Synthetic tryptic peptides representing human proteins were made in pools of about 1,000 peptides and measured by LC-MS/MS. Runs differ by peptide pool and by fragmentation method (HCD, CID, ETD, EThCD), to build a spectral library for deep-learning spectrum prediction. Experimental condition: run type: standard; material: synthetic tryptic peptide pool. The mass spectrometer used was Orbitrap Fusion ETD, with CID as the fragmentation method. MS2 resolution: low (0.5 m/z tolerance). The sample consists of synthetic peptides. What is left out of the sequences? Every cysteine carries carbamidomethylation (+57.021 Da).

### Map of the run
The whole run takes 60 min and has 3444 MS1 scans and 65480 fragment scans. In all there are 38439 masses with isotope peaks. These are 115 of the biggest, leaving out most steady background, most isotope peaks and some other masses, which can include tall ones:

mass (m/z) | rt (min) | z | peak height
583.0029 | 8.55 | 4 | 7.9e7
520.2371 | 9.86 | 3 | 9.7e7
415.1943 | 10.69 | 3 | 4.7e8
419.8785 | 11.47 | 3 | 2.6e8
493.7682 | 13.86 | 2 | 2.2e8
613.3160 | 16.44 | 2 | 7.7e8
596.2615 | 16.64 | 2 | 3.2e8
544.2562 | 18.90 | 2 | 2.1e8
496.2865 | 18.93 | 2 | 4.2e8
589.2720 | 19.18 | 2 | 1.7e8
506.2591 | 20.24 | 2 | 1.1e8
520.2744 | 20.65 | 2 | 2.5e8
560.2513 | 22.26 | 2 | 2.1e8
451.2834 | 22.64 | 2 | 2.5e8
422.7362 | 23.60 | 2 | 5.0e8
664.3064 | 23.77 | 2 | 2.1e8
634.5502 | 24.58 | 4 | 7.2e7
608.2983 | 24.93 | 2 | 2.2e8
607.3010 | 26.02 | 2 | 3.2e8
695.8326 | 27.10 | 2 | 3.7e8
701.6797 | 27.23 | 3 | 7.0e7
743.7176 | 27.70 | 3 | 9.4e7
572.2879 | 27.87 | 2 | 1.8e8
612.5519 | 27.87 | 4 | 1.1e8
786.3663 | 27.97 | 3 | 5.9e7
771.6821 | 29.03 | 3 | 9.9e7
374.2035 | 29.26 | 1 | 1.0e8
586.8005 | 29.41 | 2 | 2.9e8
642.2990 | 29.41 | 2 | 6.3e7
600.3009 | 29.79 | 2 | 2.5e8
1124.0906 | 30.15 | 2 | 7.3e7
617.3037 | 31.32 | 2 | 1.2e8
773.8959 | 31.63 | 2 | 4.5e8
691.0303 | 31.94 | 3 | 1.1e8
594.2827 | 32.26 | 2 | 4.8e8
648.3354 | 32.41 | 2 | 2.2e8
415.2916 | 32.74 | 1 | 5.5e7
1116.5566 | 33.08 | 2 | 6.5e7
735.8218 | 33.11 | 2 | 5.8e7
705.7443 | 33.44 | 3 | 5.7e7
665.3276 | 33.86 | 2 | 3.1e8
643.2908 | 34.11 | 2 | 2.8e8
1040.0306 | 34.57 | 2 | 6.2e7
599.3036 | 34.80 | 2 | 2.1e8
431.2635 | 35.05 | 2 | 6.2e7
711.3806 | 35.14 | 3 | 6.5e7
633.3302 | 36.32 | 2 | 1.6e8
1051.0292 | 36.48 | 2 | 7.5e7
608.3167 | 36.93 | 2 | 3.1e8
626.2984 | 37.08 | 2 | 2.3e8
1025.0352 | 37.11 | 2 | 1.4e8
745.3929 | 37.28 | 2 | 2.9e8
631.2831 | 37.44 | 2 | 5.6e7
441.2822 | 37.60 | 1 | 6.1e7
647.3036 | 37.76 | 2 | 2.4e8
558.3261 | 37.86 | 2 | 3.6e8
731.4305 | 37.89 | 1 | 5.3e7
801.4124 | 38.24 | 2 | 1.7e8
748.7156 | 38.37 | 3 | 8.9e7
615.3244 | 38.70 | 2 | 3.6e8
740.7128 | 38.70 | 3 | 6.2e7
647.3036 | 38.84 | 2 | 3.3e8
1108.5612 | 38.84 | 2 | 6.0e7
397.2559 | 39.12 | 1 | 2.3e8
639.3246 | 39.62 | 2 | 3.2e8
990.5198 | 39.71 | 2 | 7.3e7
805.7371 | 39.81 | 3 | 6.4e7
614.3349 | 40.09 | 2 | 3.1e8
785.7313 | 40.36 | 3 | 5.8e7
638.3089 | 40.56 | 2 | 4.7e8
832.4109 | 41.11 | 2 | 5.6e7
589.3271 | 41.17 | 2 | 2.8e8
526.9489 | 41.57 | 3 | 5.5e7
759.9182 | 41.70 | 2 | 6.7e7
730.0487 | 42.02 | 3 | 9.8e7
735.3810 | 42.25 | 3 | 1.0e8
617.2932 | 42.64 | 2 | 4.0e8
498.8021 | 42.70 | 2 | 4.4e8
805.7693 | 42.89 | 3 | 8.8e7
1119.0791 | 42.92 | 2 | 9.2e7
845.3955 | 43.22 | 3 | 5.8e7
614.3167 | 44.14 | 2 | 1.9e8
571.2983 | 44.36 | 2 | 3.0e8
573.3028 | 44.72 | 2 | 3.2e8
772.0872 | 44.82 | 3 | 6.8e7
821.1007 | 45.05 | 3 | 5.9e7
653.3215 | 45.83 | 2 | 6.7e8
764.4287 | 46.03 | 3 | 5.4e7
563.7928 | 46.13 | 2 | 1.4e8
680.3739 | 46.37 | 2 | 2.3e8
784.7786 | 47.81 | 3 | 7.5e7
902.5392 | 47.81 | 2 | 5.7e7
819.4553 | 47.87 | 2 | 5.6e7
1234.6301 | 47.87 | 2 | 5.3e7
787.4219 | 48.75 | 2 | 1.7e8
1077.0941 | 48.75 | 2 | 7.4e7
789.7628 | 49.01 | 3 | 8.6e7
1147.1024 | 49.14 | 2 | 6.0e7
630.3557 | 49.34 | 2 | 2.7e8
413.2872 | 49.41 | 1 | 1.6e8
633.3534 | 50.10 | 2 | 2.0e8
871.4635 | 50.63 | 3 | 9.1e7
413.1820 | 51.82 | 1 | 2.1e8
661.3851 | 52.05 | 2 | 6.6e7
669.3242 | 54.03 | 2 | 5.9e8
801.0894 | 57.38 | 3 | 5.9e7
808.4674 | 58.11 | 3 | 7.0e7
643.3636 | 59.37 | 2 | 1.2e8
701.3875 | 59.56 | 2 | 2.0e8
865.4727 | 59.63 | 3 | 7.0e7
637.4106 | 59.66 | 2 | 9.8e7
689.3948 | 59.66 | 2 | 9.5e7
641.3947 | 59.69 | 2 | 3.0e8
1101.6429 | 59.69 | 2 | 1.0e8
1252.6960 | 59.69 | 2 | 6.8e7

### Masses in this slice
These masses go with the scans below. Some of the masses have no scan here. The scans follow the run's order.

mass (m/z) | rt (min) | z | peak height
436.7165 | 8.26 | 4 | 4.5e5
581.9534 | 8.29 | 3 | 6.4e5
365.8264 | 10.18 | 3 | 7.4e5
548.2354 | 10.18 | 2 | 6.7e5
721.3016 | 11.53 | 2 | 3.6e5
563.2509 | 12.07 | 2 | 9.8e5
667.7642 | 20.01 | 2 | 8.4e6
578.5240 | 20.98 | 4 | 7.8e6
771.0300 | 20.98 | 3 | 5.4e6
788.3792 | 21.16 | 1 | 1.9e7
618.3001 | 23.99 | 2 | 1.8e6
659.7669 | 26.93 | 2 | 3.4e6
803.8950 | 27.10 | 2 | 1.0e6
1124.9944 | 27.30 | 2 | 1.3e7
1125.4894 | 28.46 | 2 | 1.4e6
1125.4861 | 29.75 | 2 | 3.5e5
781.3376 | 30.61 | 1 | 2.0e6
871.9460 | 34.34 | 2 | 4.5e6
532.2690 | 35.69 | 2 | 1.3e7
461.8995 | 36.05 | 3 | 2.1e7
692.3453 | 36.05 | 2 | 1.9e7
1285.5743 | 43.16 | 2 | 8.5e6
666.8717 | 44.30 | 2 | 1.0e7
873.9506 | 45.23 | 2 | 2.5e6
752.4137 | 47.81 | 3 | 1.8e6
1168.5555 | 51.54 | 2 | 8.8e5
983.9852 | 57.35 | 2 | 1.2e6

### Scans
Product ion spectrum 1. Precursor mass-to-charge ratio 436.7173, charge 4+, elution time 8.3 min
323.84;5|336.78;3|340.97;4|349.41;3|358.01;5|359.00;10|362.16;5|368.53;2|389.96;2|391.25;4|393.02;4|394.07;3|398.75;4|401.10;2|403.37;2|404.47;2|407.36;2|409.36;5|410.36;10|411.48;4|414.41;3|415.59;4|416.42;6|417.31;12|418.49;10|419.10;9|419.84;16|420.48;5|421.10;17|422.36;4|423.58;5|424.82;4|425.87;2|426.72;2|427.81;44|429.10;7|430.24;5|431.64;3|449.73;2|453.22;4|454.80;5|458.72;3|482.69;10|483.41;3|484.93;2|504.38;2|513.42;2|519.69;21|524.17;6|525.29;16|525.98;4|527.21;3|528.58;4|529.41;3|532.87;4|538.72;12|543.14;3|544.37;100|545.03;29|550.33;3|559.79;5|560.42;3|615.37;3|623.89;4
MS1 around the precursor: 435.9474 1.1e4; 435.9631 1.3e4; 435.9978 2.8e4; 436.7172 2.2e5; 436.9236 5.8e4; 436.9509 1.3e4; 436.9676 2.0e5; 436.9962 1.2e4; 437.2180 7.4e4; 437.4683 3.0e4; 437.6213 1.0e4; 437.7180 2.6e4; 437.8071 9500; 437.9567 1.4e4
Matches:
1. LGQAKQAAHECSTSQK (99%)
Interpreted peaks: 362.16 y3, 427.81 b12(3+), 482.69 y13(3+), 544.37 y15(3+), 550.33 y5

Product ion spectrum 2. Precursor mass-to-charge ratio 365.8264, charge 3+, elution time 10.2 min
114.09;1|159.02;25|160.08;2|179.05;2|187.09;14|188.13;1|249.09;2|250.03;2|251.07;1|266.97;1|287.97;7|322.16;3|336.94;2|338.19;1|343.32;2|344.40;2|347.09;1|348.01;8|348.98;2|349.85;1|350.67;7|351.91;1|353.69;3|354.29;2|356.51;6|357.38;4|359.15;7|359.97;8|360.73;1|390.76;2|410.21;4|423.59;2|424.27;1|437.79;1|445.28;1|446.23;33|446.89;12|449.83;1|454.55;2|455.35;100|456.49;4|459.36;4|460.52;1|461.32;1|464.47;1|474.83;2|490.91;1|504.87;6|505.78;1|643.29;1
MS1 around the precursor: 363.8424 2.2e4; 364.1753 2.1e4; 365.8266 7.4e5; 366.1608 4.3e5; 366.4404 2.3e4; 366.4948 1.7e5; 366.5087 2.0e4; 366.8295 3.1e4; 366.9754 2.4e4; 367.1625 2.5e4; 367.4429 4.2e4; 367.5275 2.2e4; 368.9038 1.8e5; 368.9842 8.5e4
Matches:
1. SVEHQQHAC (99%)
Interpreted peaks: 159.02 a2, 187.09 b2, 250.03 y2, 322.16 y5(2+), 359.97 precursor-H2O(3+), 423.59 b7(2+), 446.23 y7-H2O(2+), 455.35 y7(2+), 459.36 b8(2+), 504.87 y8(2+)

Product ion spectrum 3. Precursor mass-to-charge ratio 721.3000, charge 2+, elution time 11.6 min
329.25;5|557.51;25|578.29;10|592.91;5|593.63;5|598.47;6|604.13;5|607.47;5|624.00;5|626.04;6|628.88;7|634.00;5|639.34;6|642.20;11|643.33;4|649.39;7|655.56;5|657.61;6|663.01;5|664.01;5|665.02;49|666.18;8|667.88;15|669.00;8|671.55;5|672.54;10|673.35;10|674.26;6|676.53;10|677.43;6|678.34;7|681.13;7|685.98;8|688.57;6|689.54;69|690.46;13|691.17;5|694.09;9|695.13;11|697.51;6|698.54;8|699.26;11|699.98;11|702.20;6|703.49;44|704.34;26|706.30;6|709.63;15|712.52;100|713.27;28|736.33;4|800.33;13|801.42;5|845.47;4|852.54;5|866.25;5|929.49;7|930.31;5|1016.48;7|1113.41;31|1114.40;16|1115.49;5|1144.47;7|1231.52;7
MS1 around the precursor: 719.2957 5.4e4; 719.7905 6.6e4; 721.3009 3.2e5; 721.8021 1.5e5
Matches:
1. LPSSQESM(+15.99)CSGDK (99%)
Interpreted peaks: 642.20 b6, 643.33 b6 13C, 665.02 y12(2+), 695.13 y6-H2O, 712.52 precursor-H2O(2+), 800.33 y7, 801.42 y7 13C, 929.49 y8, 930.31 y8 13C, 1144.47 y10, 1231.52 y11

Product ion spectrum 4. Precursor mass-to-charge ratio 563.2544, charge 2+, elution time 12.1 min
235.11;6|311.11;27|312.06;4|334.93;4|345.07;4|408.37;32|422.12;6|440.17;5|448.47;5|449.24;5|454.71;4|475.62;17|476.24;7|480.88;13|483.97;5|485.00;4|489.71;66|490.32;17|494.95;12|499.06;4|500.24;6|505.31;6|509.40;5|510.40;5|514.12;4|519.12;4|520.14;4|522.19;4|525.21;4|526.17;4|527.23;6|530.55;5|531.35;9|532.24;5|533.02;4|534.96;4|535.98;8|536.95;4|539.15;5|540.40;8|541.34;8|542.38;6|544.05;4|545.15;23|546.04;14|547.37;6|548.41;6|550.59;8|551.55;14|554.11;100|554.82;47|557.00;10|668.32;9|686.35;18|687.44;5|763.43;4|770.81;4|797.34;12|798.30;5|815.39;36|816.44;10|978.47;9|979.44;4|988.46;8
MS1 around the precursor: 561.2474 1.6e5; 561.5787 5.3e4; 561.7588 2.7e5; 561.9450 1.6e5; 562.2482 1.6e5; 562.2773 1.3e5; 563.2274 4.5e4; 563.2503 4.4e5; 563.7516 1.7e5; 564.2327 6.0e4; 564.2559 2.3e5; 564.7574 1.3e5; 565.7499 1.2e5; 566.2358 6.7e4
Matches:
1. HPQHSVEYE (99%)
Interpreted peaks: 235.11 b2, 311.11 y2, 408.37 b7(2+), 422.12 y3-H2O, 440.17 y3, 489.71 b8(2+), 494.95 y8(2+), 500.24 b4, 554.11 precursor-H2O(2+), 668.32 b6-H2O, 686.35 b6, 687.44 b6 13C, 763.43 y6, 797.34 b7-H2O, 815.39 b7, 816.44 b7 13C, 978.47 b8, 979.44 b8 13C, 988.46 y8

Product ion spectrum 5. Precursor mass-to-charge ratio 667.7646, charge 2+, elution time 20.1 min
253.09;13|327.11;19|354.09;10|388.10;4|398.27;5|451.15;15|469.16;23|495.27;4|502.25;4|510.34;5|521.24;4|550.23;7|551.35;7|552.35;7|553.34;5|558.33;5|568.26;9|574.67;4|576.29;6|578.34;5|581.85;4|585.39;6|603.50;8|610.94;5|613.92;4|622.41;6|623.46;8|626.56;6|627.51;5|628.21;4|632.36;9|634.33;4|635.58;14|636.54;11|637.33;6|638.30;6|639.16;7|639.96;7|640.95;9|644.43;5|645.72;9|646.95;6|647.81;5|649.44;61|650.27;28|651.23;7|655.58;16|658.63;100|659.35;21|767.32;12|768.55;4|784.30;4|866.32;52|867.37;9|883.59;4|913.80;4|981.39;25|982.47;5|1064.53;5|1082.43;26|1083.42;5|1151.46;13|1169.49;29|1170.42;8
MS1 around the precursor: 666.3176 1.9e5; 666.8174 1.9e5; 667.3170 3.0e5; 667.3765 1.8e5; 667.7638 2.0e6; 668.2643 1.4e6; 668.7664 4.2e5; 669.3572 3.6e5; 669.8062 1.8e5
Matches:
1. SYHYSEVDTSM(+15.99) (99%)
Interpreted peaks: 253.09 y2, 354.09 y3, 388.10 b3, 451.15 y4-H2O, 469.16 y4, 550.23 y5-H2O, 568.26 y5, 638.30 b5, 658.63 precursor-H2O(2+), 767.32 b6, 784.30 y7, 866.32 b7, 867.37 b7 13C, 981.39 b8, 982.47 b8 13C, 1064.53 b9-H2O, 1082.43 b9, 1083.42 b9 13C, 1151.46 b10-H2O, 1169.49 b10, 1170.42 b10 13C

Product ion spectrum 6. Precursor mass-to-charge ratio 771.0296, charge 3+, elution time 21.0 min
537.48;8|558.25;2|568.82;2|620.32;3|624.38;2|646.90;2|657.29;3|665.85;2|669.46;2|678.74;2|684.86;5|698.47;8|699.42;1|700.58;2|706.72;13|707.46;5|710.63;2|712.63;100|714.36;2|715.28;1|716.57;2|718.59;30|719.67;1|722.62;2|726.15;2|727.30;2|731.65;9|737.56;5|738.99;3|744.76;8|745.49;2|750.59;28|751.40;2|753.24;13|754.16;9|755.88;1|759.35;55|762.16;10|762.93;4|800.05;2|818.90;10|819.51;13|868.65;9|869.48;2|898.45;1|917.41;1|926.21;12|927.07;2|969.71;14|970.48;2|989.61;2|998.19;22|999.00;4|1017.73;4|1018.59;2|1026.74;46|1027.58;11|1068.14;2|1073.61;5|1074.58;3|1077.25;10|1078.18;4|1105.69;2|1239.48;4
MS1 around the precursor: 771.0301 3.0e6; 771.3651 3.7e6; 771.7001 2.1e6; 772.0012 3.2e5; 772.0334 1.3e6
Matches:
1. TGTGGSDVLQMQNSEHHGQSIK (99%)
Interpreted peaks: 558.25 b7-H2O, 568.82 y10(2+), 657.29 b8-H2O, 669.46 y6, 698.47 y12(2+), 712.63 y20-H2O(3+), 718.59 y20(3+), 753.24 b15(2+) or y13-H2O(2+), 762.16 y13(2+), 818.90 y14(2+), 868.65 y15(2+), 926.21 y16(2+), 969.71 y17(2+), 998.19 y18(2+), 1026.74 y19(2+) or b20(2+), 1077.25 y20(2+)

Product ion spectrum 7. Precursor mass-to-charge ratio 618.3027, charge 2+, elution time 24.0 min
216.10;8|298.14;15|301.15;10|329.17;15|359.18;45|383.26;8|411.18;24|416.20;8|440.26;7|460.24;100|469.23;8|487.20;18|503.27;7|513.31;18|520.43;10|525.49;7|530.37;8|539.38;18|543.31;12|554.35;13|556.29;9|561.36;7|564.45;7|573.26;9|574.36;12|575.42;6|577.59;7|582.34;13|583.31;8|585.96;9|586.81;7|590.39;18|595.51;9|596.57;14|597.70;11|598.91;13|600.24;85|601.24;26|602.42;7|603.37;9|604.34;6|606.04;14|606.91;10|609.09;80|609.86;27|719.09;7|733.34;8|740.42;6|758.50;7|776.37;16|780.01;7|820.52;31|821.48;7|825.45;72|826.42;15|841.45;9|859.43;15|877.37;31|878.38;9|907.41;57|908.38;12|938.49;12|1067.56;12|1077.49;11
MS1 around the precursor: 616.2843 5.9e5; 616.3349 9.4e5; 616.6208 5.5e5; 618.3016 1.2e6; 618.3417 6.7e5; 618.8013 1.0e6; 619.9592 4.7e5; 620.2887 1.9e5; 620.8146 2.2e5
Matches:
1. SAGLSSCITPDK (99%)
Interpreted peaks: 216.10 b3, 301.15 a4, 329.17 b4, 359.18 y3, 416.20 b5, 460.24 y4, 503.27 b6, 539.38 y10(2+), 556.29 y5-NH3, 573.26 y5, 609.09 precursor-H2O(2+), 733.34 y6, 776.37 b8, 820.52 y7, 821.48 y7 13C, 859.43 b9-H2O, 877.37 b9, 878.38 b9 13C, 907.41 y8, 908.38 y8 13C, 1077.49 y10

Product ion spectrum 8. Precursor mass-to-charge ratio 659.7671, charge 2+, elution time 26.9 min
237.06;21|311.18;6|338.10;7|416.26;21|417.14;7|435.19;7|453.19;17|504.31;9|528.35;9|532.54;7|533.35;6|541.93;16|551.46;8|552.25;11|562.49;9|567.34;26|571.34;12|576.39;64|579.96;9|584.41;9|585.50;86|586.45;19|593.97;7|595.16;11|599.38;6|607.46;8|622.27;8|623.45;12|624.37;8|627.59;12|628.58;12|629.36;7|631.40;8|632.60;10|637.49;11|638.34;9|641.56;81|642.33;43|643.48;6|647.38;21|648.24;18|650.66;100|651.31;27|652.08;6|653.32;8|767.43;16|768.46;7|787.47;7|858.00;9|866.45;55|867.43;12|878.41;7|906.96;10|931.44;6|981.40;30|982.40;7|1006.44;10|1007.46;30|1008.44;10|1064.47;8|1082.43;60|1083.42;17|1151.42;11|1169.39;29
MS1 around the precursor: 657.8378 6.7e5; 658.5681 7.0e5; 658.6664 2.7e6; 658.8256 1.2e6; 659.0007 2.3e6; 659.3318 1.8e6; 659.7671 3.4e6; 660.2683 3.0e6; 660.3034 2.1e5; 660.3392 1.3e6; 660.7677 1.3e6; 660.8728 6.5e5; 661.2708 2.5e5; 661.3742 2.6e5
Relative to scan 5, this peptide measures about 15.99 Da lighter. The peaks in common include that scan's b6, b7, b8, b9 and b10. Shifted by that mass: scan 5's y2 to 237.06, y3 to 338.10, y4 to 453.19, y5 to 552.25.
Matches:
1. SYHYSEVDTSM (99%)
Interpreted peaks: 237.06 y2, 338.10 y3, 435.19 y4-H2O, 453.19 y4, 541.93 b9(2+), 552.25 y5, 576.39 b10-H2O(2+), 585.50 b10(2+), 650.66 precursor-H2O(2+), 767.43 b6, 866.45 b7, 867.43 b7 13C, 931.44 y8, 981.40 b8, 982.40 b8 13C, 1064.47 b9-H2O, 1082.43 b9, 1083.42 b9 13C, 1151.42 b10-H2O, 1169.39 b10

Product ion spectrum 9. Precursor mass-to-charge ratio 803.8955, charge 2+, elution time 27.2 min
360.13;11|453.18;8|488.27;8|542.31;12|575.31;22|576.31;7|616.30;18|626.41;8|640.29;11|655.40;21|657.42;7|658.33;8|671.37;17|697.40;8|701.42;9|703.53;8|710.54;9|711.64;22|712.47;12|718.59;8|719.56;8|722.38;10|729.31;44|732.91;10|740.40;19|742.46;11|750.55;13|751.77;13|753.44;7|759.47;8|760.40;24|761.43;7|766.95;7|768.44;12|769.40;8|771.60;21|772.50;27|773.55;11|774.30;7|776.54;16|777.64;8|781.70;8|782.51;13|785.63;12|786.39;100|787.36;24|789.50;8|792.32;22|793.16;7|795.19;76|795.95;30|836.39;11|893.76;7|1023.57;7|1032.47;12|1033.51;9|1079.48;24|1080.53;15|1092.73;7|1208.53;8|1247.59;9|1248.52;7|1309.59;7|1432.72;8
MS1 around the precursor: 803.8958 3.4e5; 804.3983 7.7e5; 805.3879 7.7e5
Matches:
1. AIITEGGENFSQGQR (99%)
Interpreted peaks: 360.13 y3, 488.27 y4, 575.31 y5, 576.31 y5 13C, 655.40 y12(2+), 722.38 y6, 753.44 b8-H2O, 768.44 y14(2+), 795.19 precursor-H2O(2+), 836.39 y7, 1032.47 b10, 1033.51 b10 13C, 1079.48 y10, 1080.53 y10 13C, 1208.53 y11, 1247.59 b12, 1248.52 b12 13C, 1309.59 y12, 1432.72 b14

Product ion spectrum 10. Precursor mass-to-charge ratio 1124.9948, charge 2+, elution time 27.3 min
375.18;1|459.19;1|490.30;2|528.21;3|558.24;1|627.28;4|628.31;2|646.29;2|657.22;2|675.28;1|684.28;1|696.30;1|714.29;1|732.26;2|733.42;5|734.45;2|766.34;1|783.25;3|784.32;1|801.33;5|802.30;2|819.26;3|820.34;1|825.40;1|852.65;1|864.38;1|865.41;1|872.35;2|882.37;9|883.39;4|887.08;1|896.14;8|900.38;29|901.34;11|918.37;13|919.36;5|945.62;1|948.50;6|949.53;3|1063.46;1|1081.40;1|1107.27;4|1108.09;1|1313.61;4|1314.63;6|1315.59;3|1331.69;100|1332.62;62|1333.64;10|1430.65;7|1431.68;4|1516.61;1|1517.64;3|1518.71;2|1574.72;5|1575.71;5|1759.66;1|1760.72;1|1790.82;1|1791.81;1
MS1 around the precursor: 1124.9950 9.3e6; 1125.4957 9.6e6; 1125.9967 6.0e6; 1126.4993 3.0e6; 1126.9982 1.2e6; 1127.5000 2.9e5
Matches:
1. DEDVSEGSVPNGDSQSGVDSLR (99%)
Interpreted peaks: 375.18 y3, 459.19 b4, 490.30 y4, 528.21 b5-H2O, 646.29 y6, 675.28 b6, 714.29 b7-H2O, 732.26 b7, 733.42 y7, 734.45 y7 13C, 801.33 b8-H2O, 802.30 b8-H2O 13C, 819.26 b8, 820.34 b8 13C, 896.14 y18(2+), 900.38 b9-H2O, 901.34 b9-H2O 13C, 918.37 b9, 919.36 b9 13C, 948.50 y9, 949.53 y9 13C, 1063.46 y10, 1313.61 y13-H2O, 1314.63 y13-NH3, 1315.59 y13-NH3 13C, 1331.69 y13, 1332.62 y13 13C, 1430.65 y14, 1431.68 y14 13C, 1516.61 b15, 1517.64 y15, 1518.71 y15 13C, 1574.72 y16

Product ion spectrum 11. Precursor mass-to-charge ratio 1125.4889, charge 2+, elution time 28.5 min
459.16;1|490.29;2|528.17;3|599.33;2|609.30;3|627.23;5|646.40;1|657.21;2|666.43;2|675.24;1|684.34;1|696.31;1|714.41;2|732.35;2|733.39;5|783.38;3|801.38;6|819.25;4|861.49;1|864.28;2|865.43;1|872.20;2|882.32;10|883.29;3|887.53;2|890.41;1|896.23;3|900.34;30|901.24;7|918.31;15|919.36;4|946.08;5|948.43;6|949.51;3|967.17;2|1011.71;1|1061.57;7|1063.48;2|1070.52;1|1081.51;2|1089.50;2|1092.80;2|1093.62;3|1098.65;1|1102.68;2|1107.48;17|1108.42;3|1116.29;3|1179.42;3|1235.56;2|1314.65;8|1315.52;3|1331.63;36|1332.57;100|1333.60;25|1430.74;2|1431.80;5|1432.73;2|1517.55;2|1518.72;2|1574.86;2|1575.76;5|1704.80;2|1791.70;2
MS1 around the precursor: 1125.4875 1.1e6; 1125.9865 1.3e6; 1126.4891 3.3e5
Against scan 10, this peptide measures about 0.99 Da heavier. Shared peaks include scan 10's b4, b6, b7, b8, b9, y7, y9 and y10.
Matches:
1. DEDVSEGSVPN(+0.98)GDSQSGVDSLR (95%)
Interpreted peaks: 459.16 b4, 528.17 b5-H2O, 609.30 y12-H2O(2+), 657.21 b6-H2O, 675.24 b6, 732.35 b7, 733.39 y7, 801.38 b8-H2O, 819.25 b8, 900.34 b9-H2O, 901.24 b9-H2O 13C, 918.31 b9, 919.36 b9 13C, 946.08 y19(2+), 948.43 y9, 949.51 y9 13C, 1063.48 y10, 1235.56 y12, 1314.65 y13-H2O, 1332.57 y13, 1333.60 y13 13C, 1517.55 b15, 1518.72 y15, 1575.76 y16

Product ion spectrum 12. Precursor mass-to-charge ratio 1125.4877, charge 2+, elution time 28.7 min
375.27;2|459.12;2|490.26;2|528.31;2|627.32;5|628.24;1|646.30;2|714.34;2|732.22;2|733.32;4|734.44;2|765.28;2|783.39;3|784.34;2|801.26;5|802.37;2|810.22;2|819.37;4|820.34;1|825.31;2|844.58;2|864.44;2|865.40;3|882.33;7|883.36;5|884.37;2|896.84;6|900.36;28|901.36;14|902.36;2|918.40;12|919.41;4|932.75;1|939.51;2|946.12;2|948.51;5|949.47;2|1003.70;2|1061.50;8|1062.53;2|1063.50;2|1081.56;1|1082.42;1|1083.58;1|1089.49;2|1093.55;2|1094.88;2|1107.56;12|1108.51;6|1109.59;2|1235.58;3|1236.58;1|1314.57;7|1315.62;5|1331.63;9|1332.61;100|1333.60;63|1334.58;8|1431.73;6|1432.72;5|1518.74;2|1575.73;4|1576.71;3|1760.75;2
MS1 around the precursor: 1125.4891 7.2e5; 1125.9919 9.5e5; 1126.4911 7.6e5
The same precursor as scan 11 and at about the same time. Shared peaks include that scan's b9, y7, y9, y10, y12, y13, y16 and y19(2+).
Matches:
1. DEDVSEGSVPN(+0.98)GDSQSGVDSLR (98%)
Interpreted peaks: 375.27 y3, 490.26 y4, 528.31 b5-H2O, 732.22 b7, 733.32 y7, 734.44 y7 13C, 801.26 b8-H2O, 802.37 b8-H2O 13C, 819.37 b8, 820.34 b8 13C, 900.36 b9-H2O, 901.36 b9-H2O 13C, 918.40 b9, 919.41 b9 13C, 946.12 y19(2+), 948.51 y9, 949.47 y9 13C, 1063.50 y10, 1235.58 y12, 1236.58 y12 13C, 1314.57 y13-H2O, 1332.61 y13, 1333.60 y13 13C, 1431.73 y14, 1432.72 y14 13C, 1575.73 y16, 1760.75 b18

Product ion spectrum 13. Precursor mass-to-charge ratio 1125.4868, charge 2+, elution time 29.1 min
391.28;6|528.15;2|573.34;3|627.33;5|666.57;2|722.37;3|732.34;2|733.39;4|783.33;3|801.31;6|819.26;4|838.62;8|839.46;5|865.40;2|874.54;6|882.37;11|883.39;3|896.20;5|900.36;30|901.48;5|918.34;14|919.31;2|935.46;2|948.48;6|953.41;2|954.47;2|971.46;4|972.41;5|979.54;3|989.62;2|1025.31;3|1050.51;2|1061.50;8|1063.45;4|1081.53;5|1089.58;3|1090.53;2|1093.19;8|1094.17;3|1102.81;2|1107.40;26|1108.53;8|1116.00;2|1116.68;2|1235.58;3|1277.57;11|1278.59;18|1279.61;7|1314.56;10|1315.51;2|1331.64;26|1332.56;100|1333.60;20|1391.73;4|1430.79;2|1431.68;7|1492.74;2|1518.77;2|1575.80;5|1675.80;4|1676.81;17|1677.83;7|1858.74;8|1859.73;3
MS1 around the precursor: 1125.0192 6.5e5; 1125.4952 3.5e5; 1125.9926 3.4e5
The same precursor as scan 12 and at about the same time. The peaks in common include that scan's b9, y7, y9, y10, y12, y13, y14 and y16.
Matches:
1. DEDVSEGSVPN(+0.98)GDSQSGVDSLR (85%)
2. other (15%)
Interpreted peaks: 528.15 b5-H2O, 732.34 b7, 733.39 y7, 801.31 b8-H2O, 819.26 b8, 900.36 b9-H2O, 901.48 b9-H2O 13C, 918.34 b9, 919.31 b9 13C, 948.48 y9, 1063.45 y10, 1116.68 precursor-H2O(2+), 1235.58 y12, 1314.56 y13-H2O, 1332.56 y13, 1333.60 y13 13C, 1431.68 y14, 1518.77 y15, 1575.80 y16, 1858.74 b19-NH3, 1859.73 b19-NH3 13C

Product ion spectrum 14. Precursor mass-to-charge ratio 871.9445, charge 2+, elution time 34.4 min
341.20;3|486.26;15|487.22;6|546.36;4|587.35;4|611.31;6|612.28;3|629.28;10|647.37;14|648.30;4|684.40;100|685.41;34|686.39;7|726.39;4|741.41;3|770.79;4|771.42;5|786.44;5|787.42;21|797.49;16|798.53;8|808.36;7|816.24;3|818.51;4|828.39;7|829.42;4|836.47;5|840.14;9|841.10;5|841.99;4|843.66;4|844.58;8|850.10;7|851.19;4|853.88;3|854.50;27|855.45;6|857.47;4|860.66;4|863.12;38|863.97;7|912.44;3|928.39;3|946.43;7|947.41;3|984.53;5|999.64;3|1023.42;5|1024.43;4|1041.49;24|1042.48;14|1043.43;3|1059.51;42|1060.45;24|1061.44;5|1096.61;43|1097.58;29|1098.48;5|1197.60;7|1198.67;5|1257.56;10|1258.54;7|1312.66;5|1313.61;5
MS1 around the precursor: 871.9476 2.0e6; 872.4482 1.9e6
Matches:
1. TTVEDTPSDIPTPTIR (99%)
Interpreted peaks: 486.26 y4, 487.22 y4 13C, 546.36 b5, 587.35 y5, 629.28 b6-H2O, 647.37 b6, 648.30 b6 13C, 684.40 y6, 685.41 y6 13C, 726.39 b7-H2O, 797.49 y7, 798.53 y7 13C, 863.12 precursor-H2O(2+), 912.44 y8, 928.39 b9-H2O, 946.43 b9, 947.41 b9 13C, 999.64 y9, 1041.49 b10-H2O, 1042.48 b10-H2O 13C, 1059.51 b10, 1060.45 b10 13C, 1096.61 y10, 1097.58 y10 13C, 1197.60 y11, 1198.67 y11 13C, 1257.56 b12, 1258.54 b12 13C, 1312.66 y12, 1313.61 y12 13C

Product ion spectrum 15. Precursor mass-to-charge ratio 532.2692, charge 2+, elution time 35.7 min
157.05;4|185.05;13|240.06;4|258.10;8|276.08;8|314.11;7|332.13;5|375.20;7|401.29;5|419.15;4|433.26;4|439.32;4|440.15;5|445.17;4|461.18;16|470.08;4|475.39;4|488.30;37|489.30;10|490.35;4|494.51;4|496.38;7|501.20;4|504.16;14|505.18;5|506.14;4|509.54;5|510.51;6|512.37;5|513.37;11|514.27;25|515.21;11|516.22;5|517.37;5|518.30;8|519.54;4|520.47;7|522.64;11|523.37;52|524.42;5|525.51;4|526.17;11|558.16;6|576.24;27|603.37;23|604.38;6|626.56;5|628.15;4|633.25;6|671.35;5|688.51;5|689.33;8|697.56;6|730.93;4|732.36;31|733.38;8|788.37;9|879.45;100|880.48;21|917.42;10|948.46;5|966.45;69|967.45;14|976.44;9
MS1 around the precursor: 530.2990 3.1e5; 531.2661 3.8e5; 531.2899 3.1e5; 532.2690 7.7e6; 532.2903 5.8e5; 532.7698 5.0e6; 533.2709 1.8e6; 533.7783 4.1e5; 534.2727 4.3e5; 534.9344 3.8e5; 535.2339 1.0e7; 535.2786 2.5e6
Matches:
1. PSFEDLVEK (99%)
Interpreted peaks: 157.05 a2, 185.05 b2, 258.10 y2-H2O, 276.08 y2, 314.11 b3-H2O, 332.13 b3, 375.20 y3, 461.18 b4, 488.30 y4, 489.30 y4 13C, 523.37 precursor-H2O(2+), 558.16 b5-H2O, 576.24 b5, 603.37 y5, 604.38 y5 13C, 671.35 b6-H2O, 689.33 b6, 732.36 y6, 733.38 y6 13C, 788.37 b7, 879.45 y7, 880.48 y7 13C, 917.42 b8, 948.46 y8-H2O, 966.45 y8, 967.45 y8 13C

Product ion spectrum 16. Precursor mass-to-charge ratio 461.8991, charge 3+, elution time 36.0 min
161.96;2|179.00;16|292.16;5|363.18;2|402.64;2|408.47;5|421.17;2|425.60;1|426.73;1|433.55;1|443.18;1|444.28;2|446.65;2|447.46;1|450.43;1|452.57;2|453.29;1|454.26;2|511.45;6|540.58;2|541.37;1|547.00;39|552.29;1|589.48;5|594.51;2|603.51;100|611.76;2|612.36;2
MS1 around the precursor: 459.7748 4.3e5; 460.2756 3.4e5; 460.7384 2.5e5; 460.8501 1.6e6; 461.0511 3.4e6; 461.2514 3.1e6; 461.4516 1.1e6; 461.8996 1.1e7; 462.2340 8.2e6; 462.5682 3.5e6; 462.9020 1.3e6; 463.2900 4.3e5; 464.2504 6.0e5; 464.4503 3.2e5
Matches:
1. GHFNTTHLLALC (90%)
Interpreted peaks: 179.00 y1, 292.16 y2, 511.45 b9(2+), 547.00 b10(2+), 589.48 y5, 603.51 b11(2+)

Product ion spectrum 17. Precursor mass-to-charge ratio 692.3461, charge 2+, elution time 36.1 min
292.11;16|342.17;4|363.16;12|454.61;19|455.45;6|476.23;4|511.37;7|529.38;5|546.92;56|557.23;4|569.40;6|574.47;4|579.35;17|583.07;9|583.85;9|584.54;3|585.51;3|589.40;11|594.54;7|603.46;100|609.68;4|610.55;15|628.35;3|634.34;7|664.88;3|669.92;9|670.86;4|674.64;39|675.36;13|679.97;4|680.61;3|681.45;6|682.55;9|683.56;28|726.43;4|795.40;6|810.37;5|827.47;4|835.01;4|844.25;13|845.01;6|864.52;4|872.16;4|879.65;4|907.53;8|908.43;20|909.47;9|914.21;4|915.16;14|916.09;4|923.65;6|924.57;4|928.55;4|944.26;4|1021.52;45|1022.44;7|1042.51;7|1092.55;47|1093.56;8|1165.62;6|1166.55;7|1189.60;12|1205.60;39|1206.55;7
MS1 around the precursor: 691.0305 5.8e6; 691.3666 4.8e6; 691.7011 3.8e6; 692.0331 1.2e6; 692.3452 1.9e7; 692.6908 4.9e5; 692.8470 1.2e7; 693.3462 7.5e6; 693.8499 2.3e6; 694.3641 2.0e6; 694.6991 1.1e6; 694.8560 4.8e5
The same neutral mass as scan 16, in a different charge state and at about the same time. Shared peaks include scan 16's b10(2+), b11(2+), y2 and y5.
Matches:
1. GHFNTTHLLALC (99%)
Interpreted peaks: 292.11 y2, 342.17 b3, 363.16 y3, 476.23 y4, 546.92 b10(2+), 557.23 b5, 589.40 y5, 603.46 b11(2+), 683.56 precursor-H2O(2+), 726.43 y6, 795.40 b7, 827.47 y7, 908.43 b8, 909.47 b8 13C, 928.55 y8, 1021.52 b9, 1022.44 b9 13C, 1042.51 y9, 1092.55 b10, 1093.56 b10 13C, 1189.60 y10, 1205.60 b11, 1206.55 b11 13C

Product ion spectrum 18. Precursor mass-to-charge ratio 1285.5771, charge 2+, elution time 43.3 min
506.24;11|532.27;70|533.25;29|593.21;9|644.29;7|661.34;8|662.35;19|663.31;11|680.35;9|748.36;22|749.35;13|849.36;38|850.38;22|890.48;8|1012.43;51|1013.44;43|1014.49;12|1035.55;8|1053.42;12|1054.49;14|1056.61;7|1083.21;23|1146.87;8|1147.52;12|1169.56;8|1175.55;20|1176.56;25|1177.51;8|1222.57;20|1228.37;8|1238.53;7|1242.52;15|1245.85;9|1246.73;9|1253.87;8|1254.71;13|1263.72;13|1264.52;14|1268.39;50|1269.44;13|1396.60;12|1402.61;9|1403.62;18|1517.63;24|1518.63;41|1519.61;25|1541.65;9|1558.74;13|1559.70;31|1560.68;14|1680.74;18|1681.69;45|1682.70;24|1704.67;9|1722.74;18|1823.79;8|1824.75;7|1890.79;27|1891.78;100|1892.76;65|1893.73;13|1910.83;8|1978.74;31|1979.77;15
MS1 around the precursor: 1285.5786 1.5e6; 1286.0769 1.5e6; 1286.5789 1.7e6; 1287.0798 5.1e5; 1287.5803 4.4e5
Matches:
1. DYQVSSPIYDINYYTSEPCQK (99%)
Interpreted peaks: 506.24 b4, 532.27 y4, 533.25 y4 13C, 593.21 b5, 644.29 y5-NH3, 661.34 y5, 662.35 b6-H2O, 680.35 b6, 748.36 y6, 849.36 y7, 850.38 y7 13C, 890.48 b8, 1012.43 y8, 1035.55 b9-H2O, 1053.42 b9, 1146.87 y19(2+), 1175.55 y9, 1228.37 y20(2+), 1264.52 b11-NH3, 1402.61 y11, 1517.63 y12, 1541.65 b13-NH3, 1558.74 b13, 1680.74 y13, 1704.67 b14-NH3, 1890.79 y15, 1891.78 b16-H2O, 1892.76 b16-H2O 13C

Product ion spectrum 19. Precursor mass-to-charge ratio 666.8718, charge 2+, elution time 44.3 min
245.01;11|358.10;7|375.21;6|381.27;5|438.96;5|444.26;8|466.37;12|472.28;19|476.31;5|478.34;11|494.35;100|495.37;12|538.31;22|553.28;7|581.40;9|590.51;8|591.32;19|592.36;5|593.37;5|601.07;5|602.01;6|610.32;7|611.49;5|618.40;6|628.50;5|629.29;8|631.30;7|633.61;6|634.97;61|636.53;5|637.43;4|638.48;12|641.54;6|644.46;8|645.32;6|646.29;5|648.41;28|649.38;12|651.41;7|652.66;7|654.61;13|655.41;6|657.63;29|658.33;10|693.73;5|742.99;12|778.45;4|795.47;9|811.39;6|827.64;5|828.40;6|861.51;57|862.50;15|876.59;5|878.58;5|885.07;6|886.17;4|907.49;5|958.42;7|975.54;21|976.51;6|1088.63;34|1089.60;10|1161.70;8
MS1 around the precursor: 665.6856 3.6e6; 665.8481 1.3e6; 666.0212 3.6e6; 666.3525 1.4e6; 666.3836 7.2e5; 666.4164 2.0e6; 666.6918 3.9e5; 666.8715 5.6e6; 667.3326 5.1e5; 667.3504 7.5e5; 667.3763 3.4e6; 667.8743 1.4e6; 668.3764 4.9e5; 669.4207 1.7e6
Matches:
1. PM(+15.99)LNPLIYSLR (60%)
2. PM(+15.99)LNPIIYSLR (25%)
3. PM(+15.99)LNPILYSLR (15%)
Leucine and isoleucine cannot be told apart here.
Interpreted peaks under the best match: 245.01 b2, 375.21 y3, 444.26 a4, 472.28 b4, 538.31 y4, 618.40 y10(2+), 651.41 y5, 657.63 precursor-H2O(2+), 778.45 b7-NH3, 795.47 b7, 861.51 y7, 862.50 y7 13C, 958.42 b8, 975.54 y8, 976.51 y8 13C, 1088.63 y9, 1089.60 y9 13C

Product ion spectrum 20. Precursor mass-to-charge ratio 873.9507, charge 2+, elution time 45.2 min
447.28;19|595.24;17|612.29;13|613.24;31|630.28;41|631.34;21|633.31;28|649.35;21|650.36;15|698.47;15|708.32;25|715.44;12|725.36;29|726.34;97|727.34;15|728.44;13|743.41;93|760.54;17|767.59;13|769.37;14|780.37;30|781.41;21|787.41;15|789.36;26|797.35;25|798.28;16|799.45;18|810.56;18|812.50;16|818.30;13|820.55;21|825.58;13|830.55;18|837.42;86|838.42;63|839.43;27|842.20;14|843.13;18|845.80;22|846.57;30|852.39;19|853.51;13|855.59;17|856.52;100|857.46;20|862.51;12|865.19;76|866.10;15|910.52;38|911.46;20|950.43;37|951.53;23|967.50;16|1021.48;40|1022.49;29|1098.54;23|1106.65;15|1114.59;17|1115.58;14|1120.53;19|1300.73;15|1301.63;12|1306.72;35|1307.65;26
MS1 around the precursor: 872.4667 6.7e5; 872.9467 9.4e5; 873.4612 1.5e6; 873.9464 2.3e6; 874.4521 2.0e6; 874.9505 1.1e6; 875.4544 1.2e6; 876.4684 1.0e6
Matches:
1. AAAQVGEVALGFWGQDK (90%)
Interpreted peaks: 447.28 y4, 633.31 y5, 708.32 b8-H2O, 726.34 b8, 727.34 b8 13C, 767.59 y14(2+), 780.37 y6, 797.35 b9, 798.28 b9 13C, 837.42 y7, 865.19 precursor-H2O(2+), 910.52 b10, 911.46 b10 13C, 950.43 y8, 951.53 y8 13C, 967.50 b11, 1021.48 y9, 1022.49 y9 13C, 1114.59 b12, 1115.58 b12 13C, 1120.53 y10, 1300.73 b13, 1301.63 b13 13C, 1306.72 y12, 1307.65 y12 13C

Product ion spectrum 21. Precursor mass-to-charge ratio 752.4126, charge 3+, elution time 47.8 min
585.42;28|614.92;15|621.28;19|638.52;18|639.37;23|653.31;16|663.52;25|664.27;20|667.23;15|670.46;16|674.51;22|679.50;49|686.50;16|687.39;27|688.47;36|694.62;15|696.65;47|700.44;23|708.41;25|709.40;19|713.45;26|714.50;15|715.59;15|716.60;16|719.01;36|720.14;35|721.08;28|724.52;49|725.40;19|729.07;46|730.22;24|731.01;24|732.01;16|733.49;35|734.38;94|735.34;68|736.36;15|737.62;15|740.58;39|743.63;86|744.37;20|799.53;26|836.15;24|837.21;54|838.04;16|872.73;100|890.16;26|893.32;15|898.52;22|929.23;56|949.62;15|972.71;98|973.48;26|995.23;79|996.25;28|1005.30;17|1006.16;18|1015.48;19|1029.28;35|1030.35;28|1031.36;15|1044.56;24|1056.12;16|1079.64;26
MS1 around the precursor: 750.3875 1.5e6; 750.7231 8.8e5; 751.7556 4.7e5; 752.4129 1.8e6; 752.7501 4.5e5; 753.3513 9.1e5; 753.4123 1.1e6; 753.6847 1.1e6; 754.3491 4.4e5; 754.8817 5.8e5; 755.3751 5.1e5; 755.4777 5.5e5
Matches:
1. TPLSLACSGGRQEVVDLLLAR (99%)
Interpreted peaks: 585.42 y5, 614.92 b12(2+), 679.50 b13(2+), 700.44 y6, 713.45 y13(2+), 719.01 y20(3+), 729.07 b14(2+), 799.53 y7, 836.15 b16(2+), 837.21 y15(2+), 872.73 y16(2+), 898.52 y8, 929.23 y17(2+), 972.71 y18(2+), 1029.28 y19(2+)

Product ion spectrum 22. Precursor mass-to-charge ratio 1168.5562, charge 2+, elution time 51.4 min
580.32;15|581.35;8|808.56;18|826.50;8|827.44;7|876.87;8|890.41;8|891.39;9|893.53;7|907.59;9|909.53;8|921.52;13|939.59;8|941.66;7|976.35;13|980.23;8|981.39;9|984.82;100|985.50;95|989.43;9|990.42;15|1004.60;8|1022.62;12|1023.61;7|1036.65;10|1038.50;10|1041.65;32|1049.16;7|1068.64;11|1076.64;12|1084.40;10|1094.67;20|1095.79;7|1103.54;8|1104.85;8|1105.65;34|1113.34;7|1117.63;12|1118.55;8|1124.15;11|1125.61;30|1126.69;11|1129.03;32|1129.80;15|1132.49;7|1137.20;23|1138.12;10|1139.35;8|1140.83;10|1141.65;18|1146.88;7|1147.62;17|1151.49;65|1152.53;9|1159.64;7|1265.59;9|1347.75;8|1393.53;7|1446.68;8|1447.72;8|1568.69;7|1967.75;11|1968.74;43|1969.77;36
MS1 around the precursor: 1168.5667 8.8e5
Matches: none found

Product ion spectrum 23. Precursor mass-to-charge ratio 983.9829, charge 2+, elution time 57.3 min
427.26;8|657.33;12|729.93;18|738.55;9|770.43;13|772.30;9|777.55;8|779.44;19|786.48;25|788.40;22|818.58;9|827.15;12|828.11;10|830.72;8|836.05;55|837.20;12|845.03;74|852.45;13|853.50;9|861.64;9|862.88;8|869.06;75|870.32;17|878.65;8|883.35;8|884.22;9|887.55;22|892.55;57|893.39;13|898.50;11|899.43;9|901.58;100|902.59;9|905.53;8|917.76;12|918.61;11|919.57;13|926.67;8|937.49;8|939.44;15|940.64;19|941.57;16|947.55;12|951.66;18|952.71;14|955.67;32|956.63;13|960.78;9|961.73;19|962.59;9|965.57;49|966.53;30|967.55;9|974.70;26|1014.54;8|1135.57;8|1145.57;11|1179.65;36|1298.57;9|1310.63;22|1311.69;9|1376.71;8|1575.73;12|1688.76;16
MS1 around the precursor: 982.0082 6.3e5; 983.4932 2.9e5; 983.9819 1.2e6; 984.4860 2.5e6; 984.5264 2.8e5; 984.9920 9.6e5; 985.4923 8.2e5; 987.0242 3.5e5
Matches:
1. TEPSEIMPHIYNYLIF (99%)
Interpreted peaks: 657.33 b6, 770.43 b7-H2O, 788.40 b7, 836.05 b14-H2O(2+), 845.03 b14(2+), 869.06 y14(2+), 901.58 b15(2+), 1135.57 b10, 1179.65 y9, 1298.57 b11, 1310.63 y10, 1311.69 y10 13C, 1575.73 b13, 1688.76 b14

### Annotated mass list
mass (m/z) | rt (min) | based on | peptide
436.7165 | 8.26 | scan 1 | LGQAKQAAHECSTSQK
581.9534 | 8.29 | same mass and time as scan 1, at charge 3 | LGQAKQAAHECSTSQK
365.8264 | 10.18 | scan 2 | SVEHQQHAC
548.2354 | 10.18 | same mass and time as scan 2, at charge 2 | SVEHQQHAC
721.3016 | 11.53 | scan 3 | LPSSQESM(+15.99)CSGDK
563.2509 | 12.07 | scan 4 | HPQHSVEYE
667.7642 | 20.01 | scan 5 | SYHYSEVDTSM(+15.99)
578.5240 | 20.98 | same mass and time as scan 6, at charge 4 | TGTGGSDVLQMQNSEHHGQSIK
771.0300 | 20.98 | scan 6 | TGTGGSDVLQMQNSEHHGQSIK
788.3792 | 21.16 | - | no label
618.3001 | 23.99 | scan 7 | SAGLSSCITPDK
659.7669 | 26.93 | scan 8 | SYHYSEVDTSM
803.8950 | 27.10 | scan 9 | AIITEGGENFSQGQR
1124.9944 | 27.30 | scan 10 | DEDVSEGSVPNGDSQSGVDSLR
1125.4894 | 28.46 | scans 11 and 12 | DEDVSEGSVPN(+0.98)GDSQSGVDSLR
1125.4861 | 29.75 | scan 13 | DEDVSEGSVPN(+0.98)GDSQSGVDSLR
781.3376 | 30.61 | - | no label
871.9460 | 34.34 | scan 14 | TTVEDTPSDIPTPTIR
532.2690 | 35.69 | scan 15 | PSFEDLVEK
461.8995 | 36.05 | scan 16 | GHFNTTHLLALC
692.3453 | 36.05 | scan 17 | GHFNTTHLLALC
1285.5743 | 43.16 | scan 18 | DYQVSSPIYDINYYTSEPCQK
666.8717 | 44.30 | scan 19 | PM(+15.99)LNPLIYSLR (I or L uncertain)
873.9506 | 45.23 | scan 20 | AAAQVGEVALGFWGQDK
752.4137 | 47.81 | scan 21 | TPLSLACSGGRQEVVDLLLAR
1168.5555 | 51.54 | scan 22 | no label
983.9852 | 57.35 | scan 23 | TEPSEIMPHIYNYLIF